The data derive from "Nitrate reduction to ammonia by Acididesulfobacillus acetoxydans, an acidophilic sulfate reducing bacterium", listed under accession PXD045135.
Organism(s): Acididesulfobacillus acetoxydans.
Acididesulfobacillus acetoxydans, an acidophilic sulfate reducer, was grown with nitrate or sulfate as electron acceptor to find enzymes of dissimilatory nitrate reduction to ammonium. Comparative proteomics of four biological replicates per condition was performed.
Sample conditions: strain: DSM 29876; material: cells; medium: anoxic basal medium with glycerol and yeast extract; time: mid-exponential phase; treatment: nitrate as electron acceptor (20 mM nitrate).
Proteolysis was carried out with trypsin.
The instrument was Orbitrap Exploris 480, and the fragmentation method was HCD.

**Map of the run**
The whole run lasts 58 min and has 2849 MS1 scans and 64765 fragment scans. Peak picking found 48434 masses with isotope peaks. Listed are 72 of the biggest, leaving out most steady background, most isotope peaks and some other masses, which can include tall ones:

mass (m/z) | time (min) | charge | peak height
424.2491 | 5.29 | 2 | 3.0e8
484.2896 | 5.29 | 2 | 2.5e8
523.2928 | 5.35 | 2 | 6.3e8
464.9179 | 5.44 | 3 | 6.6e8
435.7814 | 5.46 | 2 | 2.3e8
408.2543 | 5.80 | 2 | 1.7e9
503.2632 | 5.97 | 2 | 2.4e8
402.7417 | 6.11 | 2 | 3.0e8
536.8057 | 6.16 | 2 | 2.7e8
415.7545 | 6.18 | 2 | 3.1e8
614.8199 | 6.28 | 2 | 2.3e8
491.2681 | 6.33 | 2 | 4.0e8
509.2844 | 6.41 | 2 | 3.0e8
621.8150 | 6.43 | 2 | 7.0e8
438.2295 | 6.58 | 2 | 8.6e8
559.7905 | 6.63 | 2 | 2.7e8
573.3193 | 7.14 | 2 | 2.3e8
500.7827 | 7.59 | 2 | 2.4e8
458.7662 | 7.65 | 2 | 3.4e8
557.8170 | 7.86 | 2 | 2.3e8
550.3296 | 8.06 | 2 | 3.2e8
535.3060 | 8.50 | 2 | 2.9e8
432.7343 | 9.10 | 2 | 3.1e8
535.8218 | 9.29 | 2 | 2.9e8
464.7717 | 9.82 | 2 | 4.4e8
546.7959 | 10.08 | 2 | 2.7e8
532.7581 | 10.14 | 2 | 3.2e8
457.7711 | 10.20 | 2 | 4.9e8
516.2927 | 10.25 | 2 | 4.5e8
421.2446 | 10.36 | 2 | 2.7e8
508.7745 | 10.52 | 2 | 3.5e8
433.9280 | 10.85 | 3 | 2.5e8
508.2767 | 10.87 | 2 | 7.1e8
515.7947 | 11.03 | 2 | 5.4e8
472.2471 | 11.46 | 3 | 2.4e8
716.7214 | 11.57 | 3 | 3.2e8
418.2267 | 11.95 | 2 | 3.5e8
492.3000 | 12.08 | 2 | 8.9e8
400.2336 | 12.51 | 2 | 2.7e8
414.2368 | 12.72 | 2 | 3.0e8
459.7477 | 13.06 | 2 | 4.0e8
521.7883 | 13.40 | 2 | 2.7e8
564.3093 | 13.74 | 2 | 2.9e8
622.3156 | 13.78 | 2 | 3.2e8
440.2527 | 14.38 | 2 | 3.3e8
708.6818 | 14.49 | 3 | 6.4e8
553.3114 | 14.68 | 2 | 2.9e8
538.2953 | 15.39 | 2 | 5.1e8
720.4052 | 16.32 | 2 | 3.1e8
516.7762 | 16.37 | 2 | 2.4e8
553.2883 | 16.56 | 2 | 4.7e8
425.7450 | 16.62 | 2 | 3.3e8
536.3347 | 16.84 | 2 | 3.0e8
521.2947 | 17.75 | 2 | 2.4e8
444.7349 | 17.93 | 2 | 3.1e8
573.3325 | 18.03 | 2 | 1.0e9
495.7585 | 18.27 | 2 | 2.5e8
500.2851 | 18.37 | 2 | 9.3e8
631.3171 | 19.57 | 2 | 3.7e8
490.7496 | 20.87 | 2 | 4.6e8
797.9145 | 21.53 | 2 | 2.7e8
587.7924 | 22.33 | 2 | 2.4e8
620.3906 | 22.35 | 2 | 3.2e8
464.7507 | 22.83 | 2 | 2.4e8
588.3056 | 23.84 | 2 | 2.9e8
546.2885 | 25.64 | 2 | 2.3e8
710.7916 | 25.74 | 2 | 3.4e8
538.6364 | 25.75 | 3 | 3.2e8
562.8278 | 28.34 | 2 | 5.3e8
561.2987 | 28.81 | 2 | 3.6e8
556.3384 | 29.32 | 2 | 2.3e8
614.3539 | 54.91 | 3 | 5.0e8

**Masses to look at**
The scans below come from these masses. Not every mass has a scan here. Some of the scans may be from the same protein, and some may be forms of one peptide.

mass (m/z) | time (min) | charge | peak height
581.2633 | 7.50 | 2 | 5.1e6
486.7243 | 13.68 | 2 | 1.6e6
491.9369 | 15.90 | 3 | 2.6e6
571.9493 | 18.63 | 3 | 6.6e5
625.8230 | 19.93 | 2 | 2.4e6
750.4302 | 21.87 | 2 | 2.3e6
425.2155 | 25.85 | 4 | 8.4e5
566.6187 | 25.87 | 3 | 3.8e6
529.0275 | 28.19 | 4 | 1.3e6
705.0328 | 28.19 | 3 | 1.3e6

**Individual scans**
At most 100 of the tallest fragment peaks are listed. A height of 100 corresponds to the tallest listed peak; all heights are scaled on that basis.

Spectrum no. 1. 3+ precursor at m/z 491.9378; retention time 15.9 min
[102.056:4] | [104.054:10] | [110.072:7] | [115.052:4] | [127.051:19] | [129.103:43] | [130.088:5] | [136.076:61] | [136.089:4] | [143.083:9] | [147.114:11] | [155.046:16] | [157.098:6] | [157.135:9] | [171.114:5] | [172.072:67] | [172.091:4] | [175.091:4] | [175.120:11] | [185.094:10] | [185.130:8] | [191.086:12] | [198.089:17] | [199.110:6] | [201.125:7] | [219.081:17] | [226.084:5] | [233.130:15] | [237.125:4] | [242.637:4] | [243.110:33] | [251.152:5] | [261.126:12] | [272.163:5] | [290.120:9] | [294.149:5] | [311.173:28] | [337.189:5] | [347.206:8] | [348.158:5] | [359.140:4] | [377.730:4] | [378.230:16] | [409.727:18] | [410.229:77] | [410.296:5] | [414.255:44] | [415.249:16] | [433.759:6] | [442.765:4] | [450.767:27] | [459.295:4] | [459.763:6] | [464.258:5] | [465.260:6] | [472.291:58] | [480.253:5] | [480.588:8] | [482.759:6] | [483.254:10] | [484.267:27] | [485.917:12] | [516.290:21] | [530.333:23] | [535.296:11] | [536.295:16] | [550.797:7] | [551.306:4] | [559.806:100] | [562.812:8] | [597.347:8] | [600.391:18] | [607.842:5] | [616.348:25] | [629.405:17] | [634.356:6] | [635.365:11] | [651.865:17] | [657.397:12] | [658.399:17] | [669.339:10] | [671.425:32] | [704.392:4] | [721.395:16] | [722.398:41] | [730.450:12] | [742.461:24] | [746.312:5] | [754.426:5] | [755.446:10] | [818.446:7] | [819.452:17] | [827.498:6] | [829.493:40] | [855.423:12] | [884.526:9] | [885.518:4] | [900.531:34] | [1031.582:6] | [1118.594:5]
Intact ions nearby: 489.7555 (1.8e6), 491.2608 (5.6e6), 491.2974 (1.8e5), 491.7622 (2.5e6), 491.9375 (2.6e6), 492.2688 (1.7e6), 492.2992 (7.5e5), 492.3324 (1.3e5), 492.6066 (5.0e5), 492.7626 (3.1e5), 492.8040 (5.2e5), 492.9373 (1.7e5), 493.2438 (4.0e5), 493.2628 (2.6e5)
Annotated peaks: 175.120 (y(1)); 472.291 (y(4)); 600.391 (y(5)); 671.425 (y(6)); 742.461 (y(7)); 829.493 (y(8)); 415.249 (y(8)²⁺); 900.531 (y(9)); 450.767 (y(9)²⁺); 1031.582 (y(10)); 516.290 (y(10)²⁺); 1118.594 (y(11)); 559.806 (y(11)²⁺); 616.348 (y(12)²⁺); 651.865 (y(13)²⁺); 172.072 (b(2)); 243.110 (b(3)); 550.797 (y(11)-H2O²⁺); 607.842 (y(12)-NH3²⁺); 155.046 (b(2)-NH3); 226.084 (b(3)-NH3); 272.163 (ALS internal); 290.120 (SMA internal); 104.054 (imm(M))
Matches:
- GNALSMASAAKPISR | 99%
From: Polymerase beta nucleotidyltransferase domain-containing protein (DEACI_0636, A0A8S0XV38)
Likely co-fragmented peptide: YPSVAGIM(ox)K (2+, m/z 491.26): 147.114 (y(1)); 261.126 (b(2)); 294.149 (y(2)); 348.158 (b(3)); 464.258 (y(4)); 535.296 (y(5)); 721.395 (y(7)); 818.446 (y(8))

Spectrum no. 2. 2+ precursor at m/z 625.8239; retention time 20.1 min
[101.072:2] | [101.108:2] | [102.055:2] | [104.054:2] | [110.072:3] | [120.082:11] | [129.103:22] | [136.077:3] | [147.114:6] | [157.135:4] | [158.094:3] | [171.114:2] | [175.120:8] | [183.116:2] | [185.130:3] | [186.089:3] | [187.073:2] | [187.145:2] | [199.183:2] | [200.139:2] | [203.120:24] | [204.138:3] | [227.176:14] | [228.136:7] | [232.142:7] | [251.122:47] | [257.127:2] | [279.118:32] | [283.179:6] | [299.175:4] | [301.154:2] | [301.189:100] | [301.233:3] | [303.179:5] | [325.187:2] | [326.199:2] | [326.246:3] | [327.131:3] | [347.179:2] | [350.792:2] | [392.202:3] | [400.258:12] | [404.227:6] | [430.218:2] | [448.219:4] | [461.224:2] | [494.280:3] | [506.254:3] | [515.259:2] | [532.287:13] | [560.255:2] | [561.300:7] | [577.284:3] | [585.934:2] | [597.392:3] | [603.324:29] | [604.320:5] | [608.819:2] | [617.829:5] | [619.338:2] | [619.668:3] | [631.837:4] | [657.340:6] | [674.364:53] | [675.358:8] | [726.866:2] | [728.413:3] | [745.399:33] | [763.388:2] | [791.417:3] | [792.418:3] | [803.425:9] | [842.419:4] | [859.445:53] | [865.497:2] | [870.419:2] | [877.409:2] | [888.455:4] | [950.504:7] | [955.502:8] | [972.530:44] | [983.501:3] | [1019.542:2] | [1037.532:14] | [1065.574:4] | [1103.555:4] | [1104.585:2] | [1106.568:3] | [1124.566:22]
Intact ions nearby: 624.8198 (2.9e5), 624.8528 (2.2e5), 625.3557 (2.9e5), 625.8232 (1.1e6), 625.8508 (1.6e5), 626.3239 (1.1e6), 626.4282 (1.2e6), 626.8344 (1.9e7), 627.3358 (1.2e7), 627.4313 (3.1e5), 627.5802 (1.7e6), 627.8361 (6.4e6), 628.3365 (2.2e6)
Annotated peaks: 175.120 (y(1)); 232.142 (y(2)); 303.179 (y(3)); 404.227 (y(4)); 532.287 (y(5)); 603.324 (y(6)); 674.364 (y(7)); 745.399 (y(8)); 859.445 (y(9)); 972.530 (y(10)); 279.118 (b(2)); 392.202 (b(3)); 577.284 (b(5)); 158.094 (y(1)-NH3); 515.259 (y(5)-NH3); 657.340 (y(7)-NH3); 842.419 (y(9)-NH3); 955.502 (y(10)-NH3); 560.255 (b(5)-NH3); 251.122 (a(2)); 186.089 (NA internal); 200.139 (LN-CO internal); 228.136 (LN internal); 257.127 (NAA internal); 299.175 (LNA internal); 301.154 (AQT internal); 430.218 (MLNA internal); 101.072 (imm(Q)); 104.054 (imm(M)); 120.082 (imm(F))
Matches:
- FMLNAAAQTAGR | 99%
From: NAD kinase (nadK, A0A8S0X609)

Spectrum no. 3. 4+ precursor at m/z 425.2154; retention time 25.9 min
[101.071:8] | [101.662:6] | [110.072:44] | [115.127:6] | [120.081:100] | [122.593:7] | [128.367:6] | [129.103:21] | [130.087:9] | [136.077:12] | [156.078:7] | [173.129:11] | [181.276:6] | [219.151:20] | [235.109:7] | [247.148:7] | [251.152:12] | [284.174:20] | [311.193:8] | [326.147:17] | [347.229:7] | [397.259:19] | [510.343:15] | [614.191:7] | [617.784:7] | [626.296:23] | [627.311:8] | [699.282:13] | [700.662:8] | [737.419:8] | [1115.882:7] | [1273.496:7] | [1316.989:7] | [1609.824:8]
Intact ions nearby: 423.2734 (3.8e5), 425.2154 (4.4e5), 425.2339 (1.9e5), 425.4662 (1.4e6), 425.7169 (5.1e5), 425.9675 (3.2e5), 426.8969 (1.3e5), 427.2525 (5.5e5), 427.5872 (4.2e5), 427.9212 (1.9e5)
Annotated peaks: 284.174 (y(2)); 397.259 (y(3)); 510.343 (y(4)); 626.296 (y(10)²⁺); 247.148 (b(2)); 129.103 (y(1)-H2O); 130.087 (y(1)-NH3); 311.193 (y(5)-NH3²⁺); 617.784 (y(10)-NH3²⁺); 219.151 (a(2)); 235.109 (FS internal); 251.152 (IH internal); 101.071 (imm(Q)); 110.072 (imm(H)); 120.081 (imm(F))
Matches:
- VFSIHDMDDQILHK | 90%
From: Polymerase beta nucleotidyltransferase domain-containing protein (DEACI_0636, A0A8S0XV38)

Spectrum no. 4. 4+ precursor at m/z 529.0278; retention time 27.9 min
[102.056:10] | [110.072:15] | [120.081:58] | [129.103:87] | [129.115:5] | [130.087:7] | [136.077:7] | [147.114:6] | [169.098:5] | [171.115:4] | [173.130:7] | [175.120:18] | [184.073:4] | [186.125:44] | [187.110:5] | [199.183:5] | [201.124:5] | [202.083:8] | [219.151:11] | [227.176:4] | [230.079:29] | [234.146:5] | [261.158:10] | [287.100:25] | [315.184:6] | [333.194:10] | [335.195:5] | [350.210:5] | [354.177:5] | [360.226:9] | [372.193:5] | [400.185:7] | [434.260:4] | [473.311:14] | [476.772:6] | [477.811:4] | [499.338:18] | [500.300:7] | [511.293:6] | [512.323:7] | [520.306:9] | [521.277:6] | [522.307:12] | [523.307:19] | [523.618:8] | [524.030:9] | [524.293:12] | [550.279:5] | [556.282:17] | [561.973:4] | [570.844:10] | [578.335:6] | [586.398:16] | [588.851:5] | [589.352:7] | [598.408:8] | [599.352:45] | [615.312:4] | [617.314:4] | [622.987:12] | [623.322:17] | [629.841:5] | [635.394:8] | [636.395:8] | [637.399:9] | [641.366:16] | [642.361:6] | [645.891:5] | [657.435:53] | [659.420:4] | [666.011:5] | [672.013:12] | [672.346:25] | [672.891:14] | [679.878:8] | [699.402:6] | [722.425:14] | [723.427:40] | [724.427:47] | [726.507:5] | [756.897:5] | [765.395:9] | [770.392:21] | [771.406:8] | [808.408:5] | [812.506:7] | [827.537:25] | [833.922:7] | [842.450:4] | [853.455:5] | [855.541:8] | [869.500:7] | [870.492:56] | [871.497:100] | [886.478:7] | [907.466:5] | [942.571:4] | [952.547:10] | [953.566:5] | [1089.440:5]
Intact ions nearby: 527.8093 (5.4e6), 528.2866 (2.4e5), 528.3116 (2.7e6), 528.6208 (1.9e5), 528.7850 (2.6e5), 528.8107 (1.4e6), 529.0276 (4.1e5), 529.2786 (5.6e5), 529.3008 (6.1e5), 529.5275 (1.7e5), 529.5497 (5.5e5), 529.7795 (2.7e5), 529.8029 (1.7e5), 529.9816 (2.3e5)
Annotated peaks: 147.114 (y(1)); 234.146 (y(2)); 335.195 (y(3)); 434.260 (y(4)); 350.210 (y(6)²⁺); 812.506 (y(7)); 642.361 (y(11)²⁺); 765.395 (y(13)²⁺); 833.922 (y(14)²⁺); 556.282 (y(14)³⁺); 622.987 (y(16)³⁺); 672.013 (y(17)³⁺); 129.103 (y(1)-H2O); 130.087 (y(1)-NH3); 219.151 (a(2)); 110.072 (imm(H)); 120.081 (imm(F)); 623.322 (y(16)³⁺ isotope); 672.346 (y(17)³⁺ isotope)
Matches:
- VFSIHDMDDQILHKVTSK | 90%
From: Polymerase beta nucleotidyltransferase domain-containing protein (DEACI_0636, A0A8S0XV38)
Likely co-fragmented peptide: NDGIAILVGGK (2+, m/z 528.81): 230.079 (b(2)); 261.158 (y(3)); 287.100 (b(3)); 360.226 (y(4)); 400.185 (b(4)); 473.311 (y(5)); 586.398 (y(6)); 657.435 (y(7)); 827.537 (y(9)); 942.571 (y(10))

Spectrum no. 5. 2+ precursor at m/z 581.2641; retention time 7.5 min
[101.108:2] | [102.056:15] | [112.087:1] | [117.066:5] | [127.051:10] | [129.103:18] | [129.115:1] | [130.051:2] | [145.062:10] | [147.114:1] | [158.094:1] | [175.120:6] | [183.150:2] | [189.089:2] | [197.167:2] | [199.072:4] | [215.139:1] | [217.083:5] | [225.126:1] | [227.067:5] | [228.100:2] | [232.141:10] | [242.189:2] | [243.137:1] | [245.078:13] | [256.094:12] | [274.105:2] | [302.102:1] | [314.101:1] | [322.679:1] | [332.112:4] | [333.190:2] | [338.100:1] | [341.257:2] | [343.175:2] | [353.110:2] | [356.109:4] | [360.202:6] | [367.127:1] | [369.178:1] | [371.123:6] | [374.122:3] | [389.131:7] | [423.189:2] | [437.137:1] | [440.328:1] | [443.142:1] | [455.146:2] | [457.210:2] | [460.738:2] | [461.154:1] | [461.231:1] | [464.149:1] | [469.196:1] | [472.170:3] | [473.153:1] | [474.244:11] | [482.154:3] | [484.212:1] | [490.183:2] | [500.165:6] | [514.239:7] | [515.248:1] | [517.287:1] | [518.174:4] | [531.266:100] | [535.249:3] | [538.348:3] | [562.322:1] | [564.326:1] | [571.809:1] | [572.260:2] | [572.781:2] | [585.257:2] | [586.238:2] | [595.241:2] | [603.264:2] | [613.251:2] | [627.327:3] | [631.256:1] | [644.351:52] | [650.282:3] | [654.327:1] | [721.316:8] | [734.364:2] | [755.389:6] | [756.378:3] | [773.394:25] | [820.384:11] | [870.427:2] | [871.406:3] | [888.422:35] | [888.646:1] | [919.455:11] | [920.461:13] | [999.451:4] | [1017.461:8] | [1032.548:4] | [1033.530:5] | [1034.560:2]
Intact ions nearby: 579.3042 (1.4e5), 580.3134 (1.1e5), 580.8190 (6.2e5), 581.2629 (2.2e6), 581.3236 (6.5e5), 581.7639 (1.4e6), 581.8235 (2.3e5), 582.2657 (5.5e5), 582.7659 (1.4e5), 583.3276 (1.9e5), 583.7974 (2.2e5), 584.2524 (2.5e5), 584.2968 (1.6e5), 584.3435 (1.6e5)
Annotated peaks: 175.120 (y(1)); 232.141 (y(2)); 360.202 (y(3)); 474.244 (y(4)); 531.266 (y(5)); 644.351 (y(6)); 322.679 (y(6)²⁺); 773.394 (y(7)); 888.422 (y(8)); 1017.461 (y(9)); 145.062 (b(2)); 274.105 (b(3)); 389.131 (b(4)); 518.174 (b(5)); 631.256 (b(6)); 158.094 (y(1)-NH3); 343.175 (y(3)-NH3); 514.239 (y(5)-NH3); 627.327 (y(6)-NH3); 755.389 (y(7)-H2O); 999.451 (y(9)-H2O); 127.051 (b(2)-H2O); 256.094 (b(3)-H2O); 371.123 (b(4)-H2O); 500.165 (b(5)-H2O); 613.251 (b(6)-H2O); 117.066 (a(2)); 490.183 (a(5)); 603.264 (a(6)); 572.260 (precursor-H2O²⁺); 189.089 (SE-CO internal); 199.072 (SE-H2O internal); 215.139 (EL-CO internal); 217.083 (SE internal); 225.126 (EL-H2O internal); 227.067 (ED-H2O internal); 243.137 (EL internal); 245.078 (ED internal); 314.101 (SED-H2O internal); 332.112 (SED internal); 356.109 (EDE-H2O internal); 374.122 (EDE internal); 461.154 (SEDE internal); 102.056 (imm(E)); 112.087 (imm(R-NH3)); 129.115 (imm(R))
Matches:
- GSEDELGNQGR | 99%
From: NAD kinase (nadK, A0A8S0X609)

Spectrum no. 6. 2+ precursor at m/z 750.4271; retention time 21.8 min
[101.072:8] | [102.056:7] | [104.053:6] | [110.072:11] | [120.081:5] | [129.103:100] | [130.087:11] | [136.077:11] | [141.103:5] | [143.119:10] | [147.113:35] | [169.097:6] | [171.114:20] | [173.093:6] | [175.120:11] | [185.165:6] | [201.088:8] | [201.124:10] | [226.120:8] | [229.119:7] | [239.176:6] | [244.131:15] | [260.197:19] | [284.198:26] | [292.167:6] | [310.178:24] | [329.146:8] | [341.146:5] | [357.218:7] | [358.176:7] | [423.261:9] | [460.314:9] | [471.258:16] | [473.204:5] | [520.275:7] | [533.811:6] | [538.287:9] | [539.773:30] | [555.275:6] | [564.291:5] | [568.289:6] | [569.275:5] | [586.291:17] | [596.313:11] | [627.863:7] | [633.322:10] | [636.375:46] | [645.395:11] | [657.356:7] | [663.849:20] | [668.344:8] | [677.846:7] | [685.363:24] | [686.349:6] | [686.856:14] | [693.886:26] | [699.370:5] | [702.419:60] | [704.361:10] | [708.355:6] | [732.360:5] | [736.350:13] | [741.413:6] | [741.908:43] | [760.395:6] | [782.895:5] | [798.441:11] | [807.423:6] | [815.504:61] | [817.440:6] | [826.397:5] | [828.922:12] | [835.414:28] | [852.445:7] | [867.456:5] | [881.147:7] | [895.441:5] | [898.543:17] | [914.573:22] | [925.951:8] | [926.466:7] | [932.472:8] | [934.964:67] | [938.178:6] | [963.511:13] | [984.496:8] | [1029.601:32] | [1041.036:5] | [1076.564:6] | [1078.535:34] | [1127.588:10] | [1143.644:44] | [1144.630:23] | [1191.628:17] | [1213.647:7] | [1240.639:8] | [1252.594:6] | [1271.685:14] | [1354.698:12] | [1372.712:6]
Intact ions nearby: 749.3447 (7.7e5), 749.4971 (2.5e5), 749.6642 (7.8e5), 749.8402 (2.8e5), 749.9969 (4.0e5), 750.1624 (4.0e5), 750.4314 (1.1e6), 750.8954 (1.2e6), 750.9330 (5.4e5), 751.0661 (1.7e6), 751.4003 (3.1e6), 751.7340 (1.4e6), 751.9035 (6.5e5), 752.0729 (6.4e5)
Annotated peaks: 147.113 (y(1)); 260.197 (y(2)); 460.314 (y(4)); 645.395 (y(6)); 702.419 (y(7)); 815.504 (y(8)); 914.573 (y(9)); 1029.601 (y(10)); 1143.644 (y(11)); 636.375 (y(12)²⁺); 693.886 (y(13)²⁺); 229.119 (b(2)); 357.218 (b(3)); 471.258 (b(4)); 586.291 (b(5)); 685.363 (b(6)); 798.441 (b(7)); 1127.588 (b(11)); 564.291 (b(11)²⁺); 129.103 (y(1)-H2O); 130.087 (y(1)-NH3); 627.863 (y(12)-NH3²⁺); 201.124 (a(2)); 657.356 (a(6)); 741.413 (precursor-H2O²⁺); 741.908 (precursor-NH3²⁺); 329.146 (NDV internal); 358.176 (DKN internal); 473.204 (DKND internal); 101.072 (imm(Q))
Matches:
- IDKNDVLGGQSILK | 99%
From: Polymerase beta nucleotidyltransferase domain-containing protein (DEACI_0636, A0A8S0XV38)
Likely co-fragmented peptide: MRDSFVVKDLYK (2+, m/z 750.90): 310.178 (y(2)); 423.261 (y(3)); 538.287 (y(4)); 736.350 (b(6)); 835.414 (b(7)); 963.511 (b(8)); 1078.535 (b(9)); 1191.628 (b(10)); 1213.647 (y(10)); 1354.698 (b(11))

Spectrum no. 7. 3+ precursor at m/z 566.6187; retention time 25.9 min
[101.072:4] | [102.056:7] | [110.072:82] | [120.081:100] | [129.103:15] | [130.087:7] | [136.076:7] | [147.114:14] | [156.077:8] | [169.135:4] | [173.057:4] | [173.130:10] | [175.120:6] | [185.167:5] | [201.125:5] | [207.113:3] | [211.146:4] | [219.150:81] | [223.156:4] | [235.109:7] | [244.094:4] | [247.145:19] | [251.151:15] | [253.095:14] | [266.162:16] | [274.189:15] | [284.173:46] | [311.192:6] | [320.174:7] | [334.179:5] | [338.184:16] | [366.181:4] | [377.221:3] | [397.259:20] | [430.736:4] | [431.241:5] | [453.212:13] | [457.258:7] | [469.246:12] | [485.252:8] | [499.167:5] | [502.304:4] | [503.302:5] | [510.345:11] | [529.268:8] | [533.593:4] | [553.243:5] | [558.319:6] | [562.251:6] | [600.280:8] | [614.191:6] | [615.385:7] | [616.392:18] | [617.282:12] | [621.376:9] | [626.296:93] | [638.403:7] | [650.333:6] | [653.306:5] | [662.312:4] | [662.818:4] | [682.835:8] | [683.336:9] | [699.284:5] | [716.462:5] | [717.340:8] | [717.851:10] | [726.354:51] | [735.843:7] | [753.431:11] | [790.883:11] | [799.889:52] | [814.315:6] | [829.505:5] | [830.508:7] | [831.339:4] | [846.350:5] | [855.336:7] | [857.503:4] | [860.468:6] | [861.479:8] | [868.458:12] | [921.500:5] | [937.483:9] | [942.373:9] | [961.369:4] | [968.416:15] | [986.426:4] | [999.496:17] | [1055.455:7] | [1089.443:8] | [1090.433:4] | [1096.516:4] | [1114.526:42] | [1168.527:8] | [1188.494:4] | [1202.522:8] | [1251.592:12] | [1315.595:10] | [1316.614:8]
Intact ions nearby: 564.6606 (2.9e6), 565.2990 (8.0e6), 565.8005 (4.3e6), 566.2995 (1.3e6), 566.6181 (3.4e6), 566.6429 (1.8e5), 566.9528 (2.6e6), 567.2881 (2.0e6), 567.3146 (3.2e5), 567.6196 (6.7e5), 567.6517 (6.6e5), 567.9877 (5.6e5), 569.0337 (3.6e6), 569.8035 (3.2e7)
The same neutral mass as scan 3, in a different charge state and at about the same time. Recurring here: that scan's b(2), y(2), y(3), y(4) and y(10)²⁺.
Annotated peaks: 147.114 (y(1)); 284.173 (y(2)); 397.259 (y(3)); 510.345 (y(4)); 638.403 (y(5)); 753.431 (y(6)); 377.221 (y(6)²⁺); 868.458 (y(7)); 999.496 (y(8)); 1114.526 (y(9)); 1251.592 (y(10)); 626.296 (y(10)²⁺); 682.835 (y(11)²⁺); 726.354 (y(12)²⁺); 799.889 (y(13)²⁺); 533.593 (y(13)³⁺); 247.145 (b(2)); 334.179 (b(3)); 1188.494 (b(10)); 129.103 (y(1)-H2O); 130.087 (y(1)-NH3); 266.162 (y(2)-H2O); 621.376 (y(5)-NH3); 311.192 (y(5)-NH3²⁺); 1096.516 (y(9)-H2O); 617.282 (y(10)-H2O²⁺); 717.340 (y(12)-H2O²⁺); 717.851 (y(12)-NH3²⁺); 790.883 (y(13)-H2O²⁺); 219.150 (a(2)); 173.130 (SI-CO internal); 201.125 (SI internal); 207.113 (FS-CO internal); 223.156 (IH-CO internal); 235.109 (FS internal); 244.094 (DQ internal); 251.151 (IH internal); 253.095 (HD internal); 320.174 (SIH-H2O internal); 338.184 (SIH internal); 366.181 (IHD internal); 453.212 (SIHD internal); 485.252 (FSIH internal); 499.167 (HDMD internal); 101.072 (imm(Q)); 110.072 (imm(H)); 120.081 (imm(F)); 683.336 (y(11)²⁺ isotope)
Matches:
- VFSIHDMDDQILHK | 99%
From: Polymerase beta nucleotidyltransferase domain-containing protein (DEACI_0636, A0A8S0XV38)

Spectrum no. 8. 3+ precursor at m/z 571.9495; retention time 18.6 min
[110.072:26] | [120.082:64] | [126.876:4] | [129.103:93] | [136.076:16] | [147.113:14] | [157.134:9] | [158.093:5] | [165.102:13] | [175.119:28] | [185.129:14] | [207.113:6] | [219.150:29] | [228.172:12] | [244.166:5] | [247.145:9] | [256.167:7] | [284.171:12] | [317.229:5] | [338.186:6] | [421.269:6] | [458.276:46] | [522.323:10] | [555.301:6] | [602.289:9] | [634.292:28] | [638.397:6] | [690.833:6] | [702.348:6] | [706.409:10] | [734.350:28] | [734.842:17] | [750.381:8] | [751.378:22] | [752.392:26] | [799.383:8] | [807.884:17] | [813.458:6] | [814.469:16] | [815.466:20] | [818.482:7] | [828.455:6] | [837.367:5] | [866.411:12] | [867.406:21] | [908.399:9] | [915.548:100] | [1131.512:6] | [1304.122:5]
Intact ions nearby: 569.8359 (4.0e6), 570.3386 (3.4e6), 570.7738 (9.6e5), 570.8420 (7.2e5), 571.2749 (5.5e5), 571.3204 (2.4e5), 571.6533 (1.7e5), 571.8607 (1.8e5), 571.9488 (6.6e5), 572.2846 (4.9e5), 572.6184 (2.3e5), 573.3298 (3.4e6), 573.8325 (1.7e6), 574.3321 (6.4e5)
Compared with scan 7, the neutral mass is about 15.99 Da heavier. Shared peaks include scan 7's b(2), y(1), y(2) and y(5). Moved by the same mass, divided by the ion's charge: that scan's y(10)²⁺ to 634.292, y(11)²⁺ to 690.833, y(12)²⁺ to 734.350, y(13)²⁺ to 807.884.
Annotated peaks: 147.113 (y(1)); 284.171 (y(2)); 638.397 (y(5)); 634.292 (y(10)²⁺); 690.833 (y(11)²⁺); 734.350 (y(12)²⁺); 807.884 (y(13)²⁺); 247.145 (b(2)); 129.103 (y(1)-H2O); 602.289 (y(10)-CH4SO²⁺); 702.348 (y(12)-CH4SO²⁺); 219.150 (a(2)); 338.186 (SIH internal); 110.072 (imm(H)); 120.082 (imm(F))
Matches:
- VFSIHDM(ox)DDQILHK | 99%
From: Polymerase beta nucleotidyltransferase domain-containing protein (DEACI_0636, A0A8S0XV38)

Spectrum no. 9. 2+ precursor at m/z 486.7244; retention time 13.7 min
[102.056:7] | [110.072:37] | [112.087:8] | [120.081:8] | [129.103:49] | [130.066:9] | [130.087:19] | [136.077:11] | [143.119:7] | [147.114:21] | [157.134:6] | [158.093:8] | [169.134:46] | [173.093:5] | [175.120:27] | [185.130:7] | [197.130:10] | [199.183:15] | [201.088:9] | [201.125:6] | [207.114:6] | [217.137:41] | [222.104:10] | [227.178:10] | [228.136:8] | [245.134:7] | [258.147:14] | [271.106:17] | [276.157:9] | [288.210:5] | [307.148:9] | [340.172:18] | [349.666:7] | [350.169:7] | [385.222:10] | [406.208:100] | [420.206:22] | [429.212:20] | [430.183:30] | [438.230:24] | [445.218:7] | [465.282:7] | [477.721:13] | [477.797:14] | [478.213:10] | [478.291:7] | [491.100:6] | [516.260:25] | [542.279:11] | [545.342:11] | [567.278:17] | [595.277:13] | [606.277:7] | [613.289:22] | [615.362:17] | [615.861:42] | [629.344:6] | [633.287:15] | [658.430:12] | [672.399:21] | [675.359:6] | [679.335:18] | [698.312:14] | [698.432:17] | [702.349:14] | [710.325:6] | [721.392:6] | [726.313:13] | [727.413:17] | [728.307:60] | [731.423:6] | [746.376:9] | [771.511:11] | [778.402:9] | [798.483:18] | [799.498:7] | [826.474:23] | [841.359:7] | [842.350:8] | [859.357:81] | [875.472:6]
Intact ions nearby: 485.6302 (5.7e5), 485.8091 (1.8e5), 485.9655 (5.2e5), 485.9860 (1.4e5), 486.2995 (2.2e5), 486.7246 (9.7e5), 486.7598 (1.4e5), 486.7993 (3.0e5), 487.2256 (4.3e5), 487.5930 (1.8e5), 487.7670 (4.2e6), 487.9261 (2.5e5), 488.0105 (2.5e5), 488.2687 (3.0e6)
Annotated peaks: 271.106 (y(2)); 613.289 (y(4)); 307.148 (y(4)²⁺); 859.357 (y(6)); 430.183 (y(6)²⁺); 245.134 (b(2)); 516.260 (b(4)); 702.349 (b(5)); 420.206 (b(6)²⁺); 595.277 (y(4)-H2O); 217.137 (a(2)); 477.721 (precursor-H2O²⁺); 478.213 (precursor-NH3²⁺); 110.072 (imm(H)); 112.087 (imm(R-NH3))
Matches:
- LMDRWHD | 99%
From: NAD kinase (nadK, A0A8S0X609)

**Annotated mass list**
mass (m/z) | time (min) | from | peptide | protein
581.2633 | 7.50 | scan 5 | GSEDELGNQGR | nadK
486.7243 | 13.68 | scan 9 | LMDRWHD | nadK
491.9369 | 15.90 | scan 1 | GNALSMASAAKPISR | Polymerase beta nucleotidyltransferase domain-containing protein (A0A8S0XV38)
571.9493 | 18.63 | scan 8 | VFSIHDM(ox)DDQILHK | Polymerase beta nucleotidyltransferase domain-containing protein (A0A8S0XV38)
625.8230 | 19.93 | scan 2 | FMLNAAAQTAGR | nadK
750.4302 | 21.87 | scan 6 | IDKNDVLGGQSILK | Polymerase beta nucleotidyltransferase domain-containing protein (A0A8S0XV38)
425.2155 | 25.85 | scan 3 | VFSIHDMDDQILHK | Polymerase beta nucleotidyltransferase domain-containing protein (A0A8S0XV38)
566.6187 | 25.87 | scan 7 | VFSIHDMDDQILHK | Polymerase beta nucleotidyltransferase domain-containing protein (A0A8S0XV38)
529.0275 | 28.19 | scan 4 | VFSIHDMDDQILHKVTSK | Polymerase beta nucleotidyltransferase domain-containing protein (A0A8S0XV38)
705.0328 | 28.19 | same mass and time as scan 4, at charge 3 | VFSIHDMDDQILHKVTSK | Polymerase beta nucleotidyltransferase domain-containing protein (A0A8S0XV38)

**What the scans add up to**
- Scans 1, 3, 4, 6, 7 and 8: 4 peptides of Polymerase beta nucleotidyltransferase domain-containing protein (DEACI_0636, A0A8S0XV38). These scans cover residues 3-16, 76-90 and 190-207 of its 213 residues.
- Scans 2, 5 and 9: 3 peptides of NAD kinase (nadK, A0A8S0X609). These scans cover residues 2-12, 132-143 and 288-294 of its 294 residues.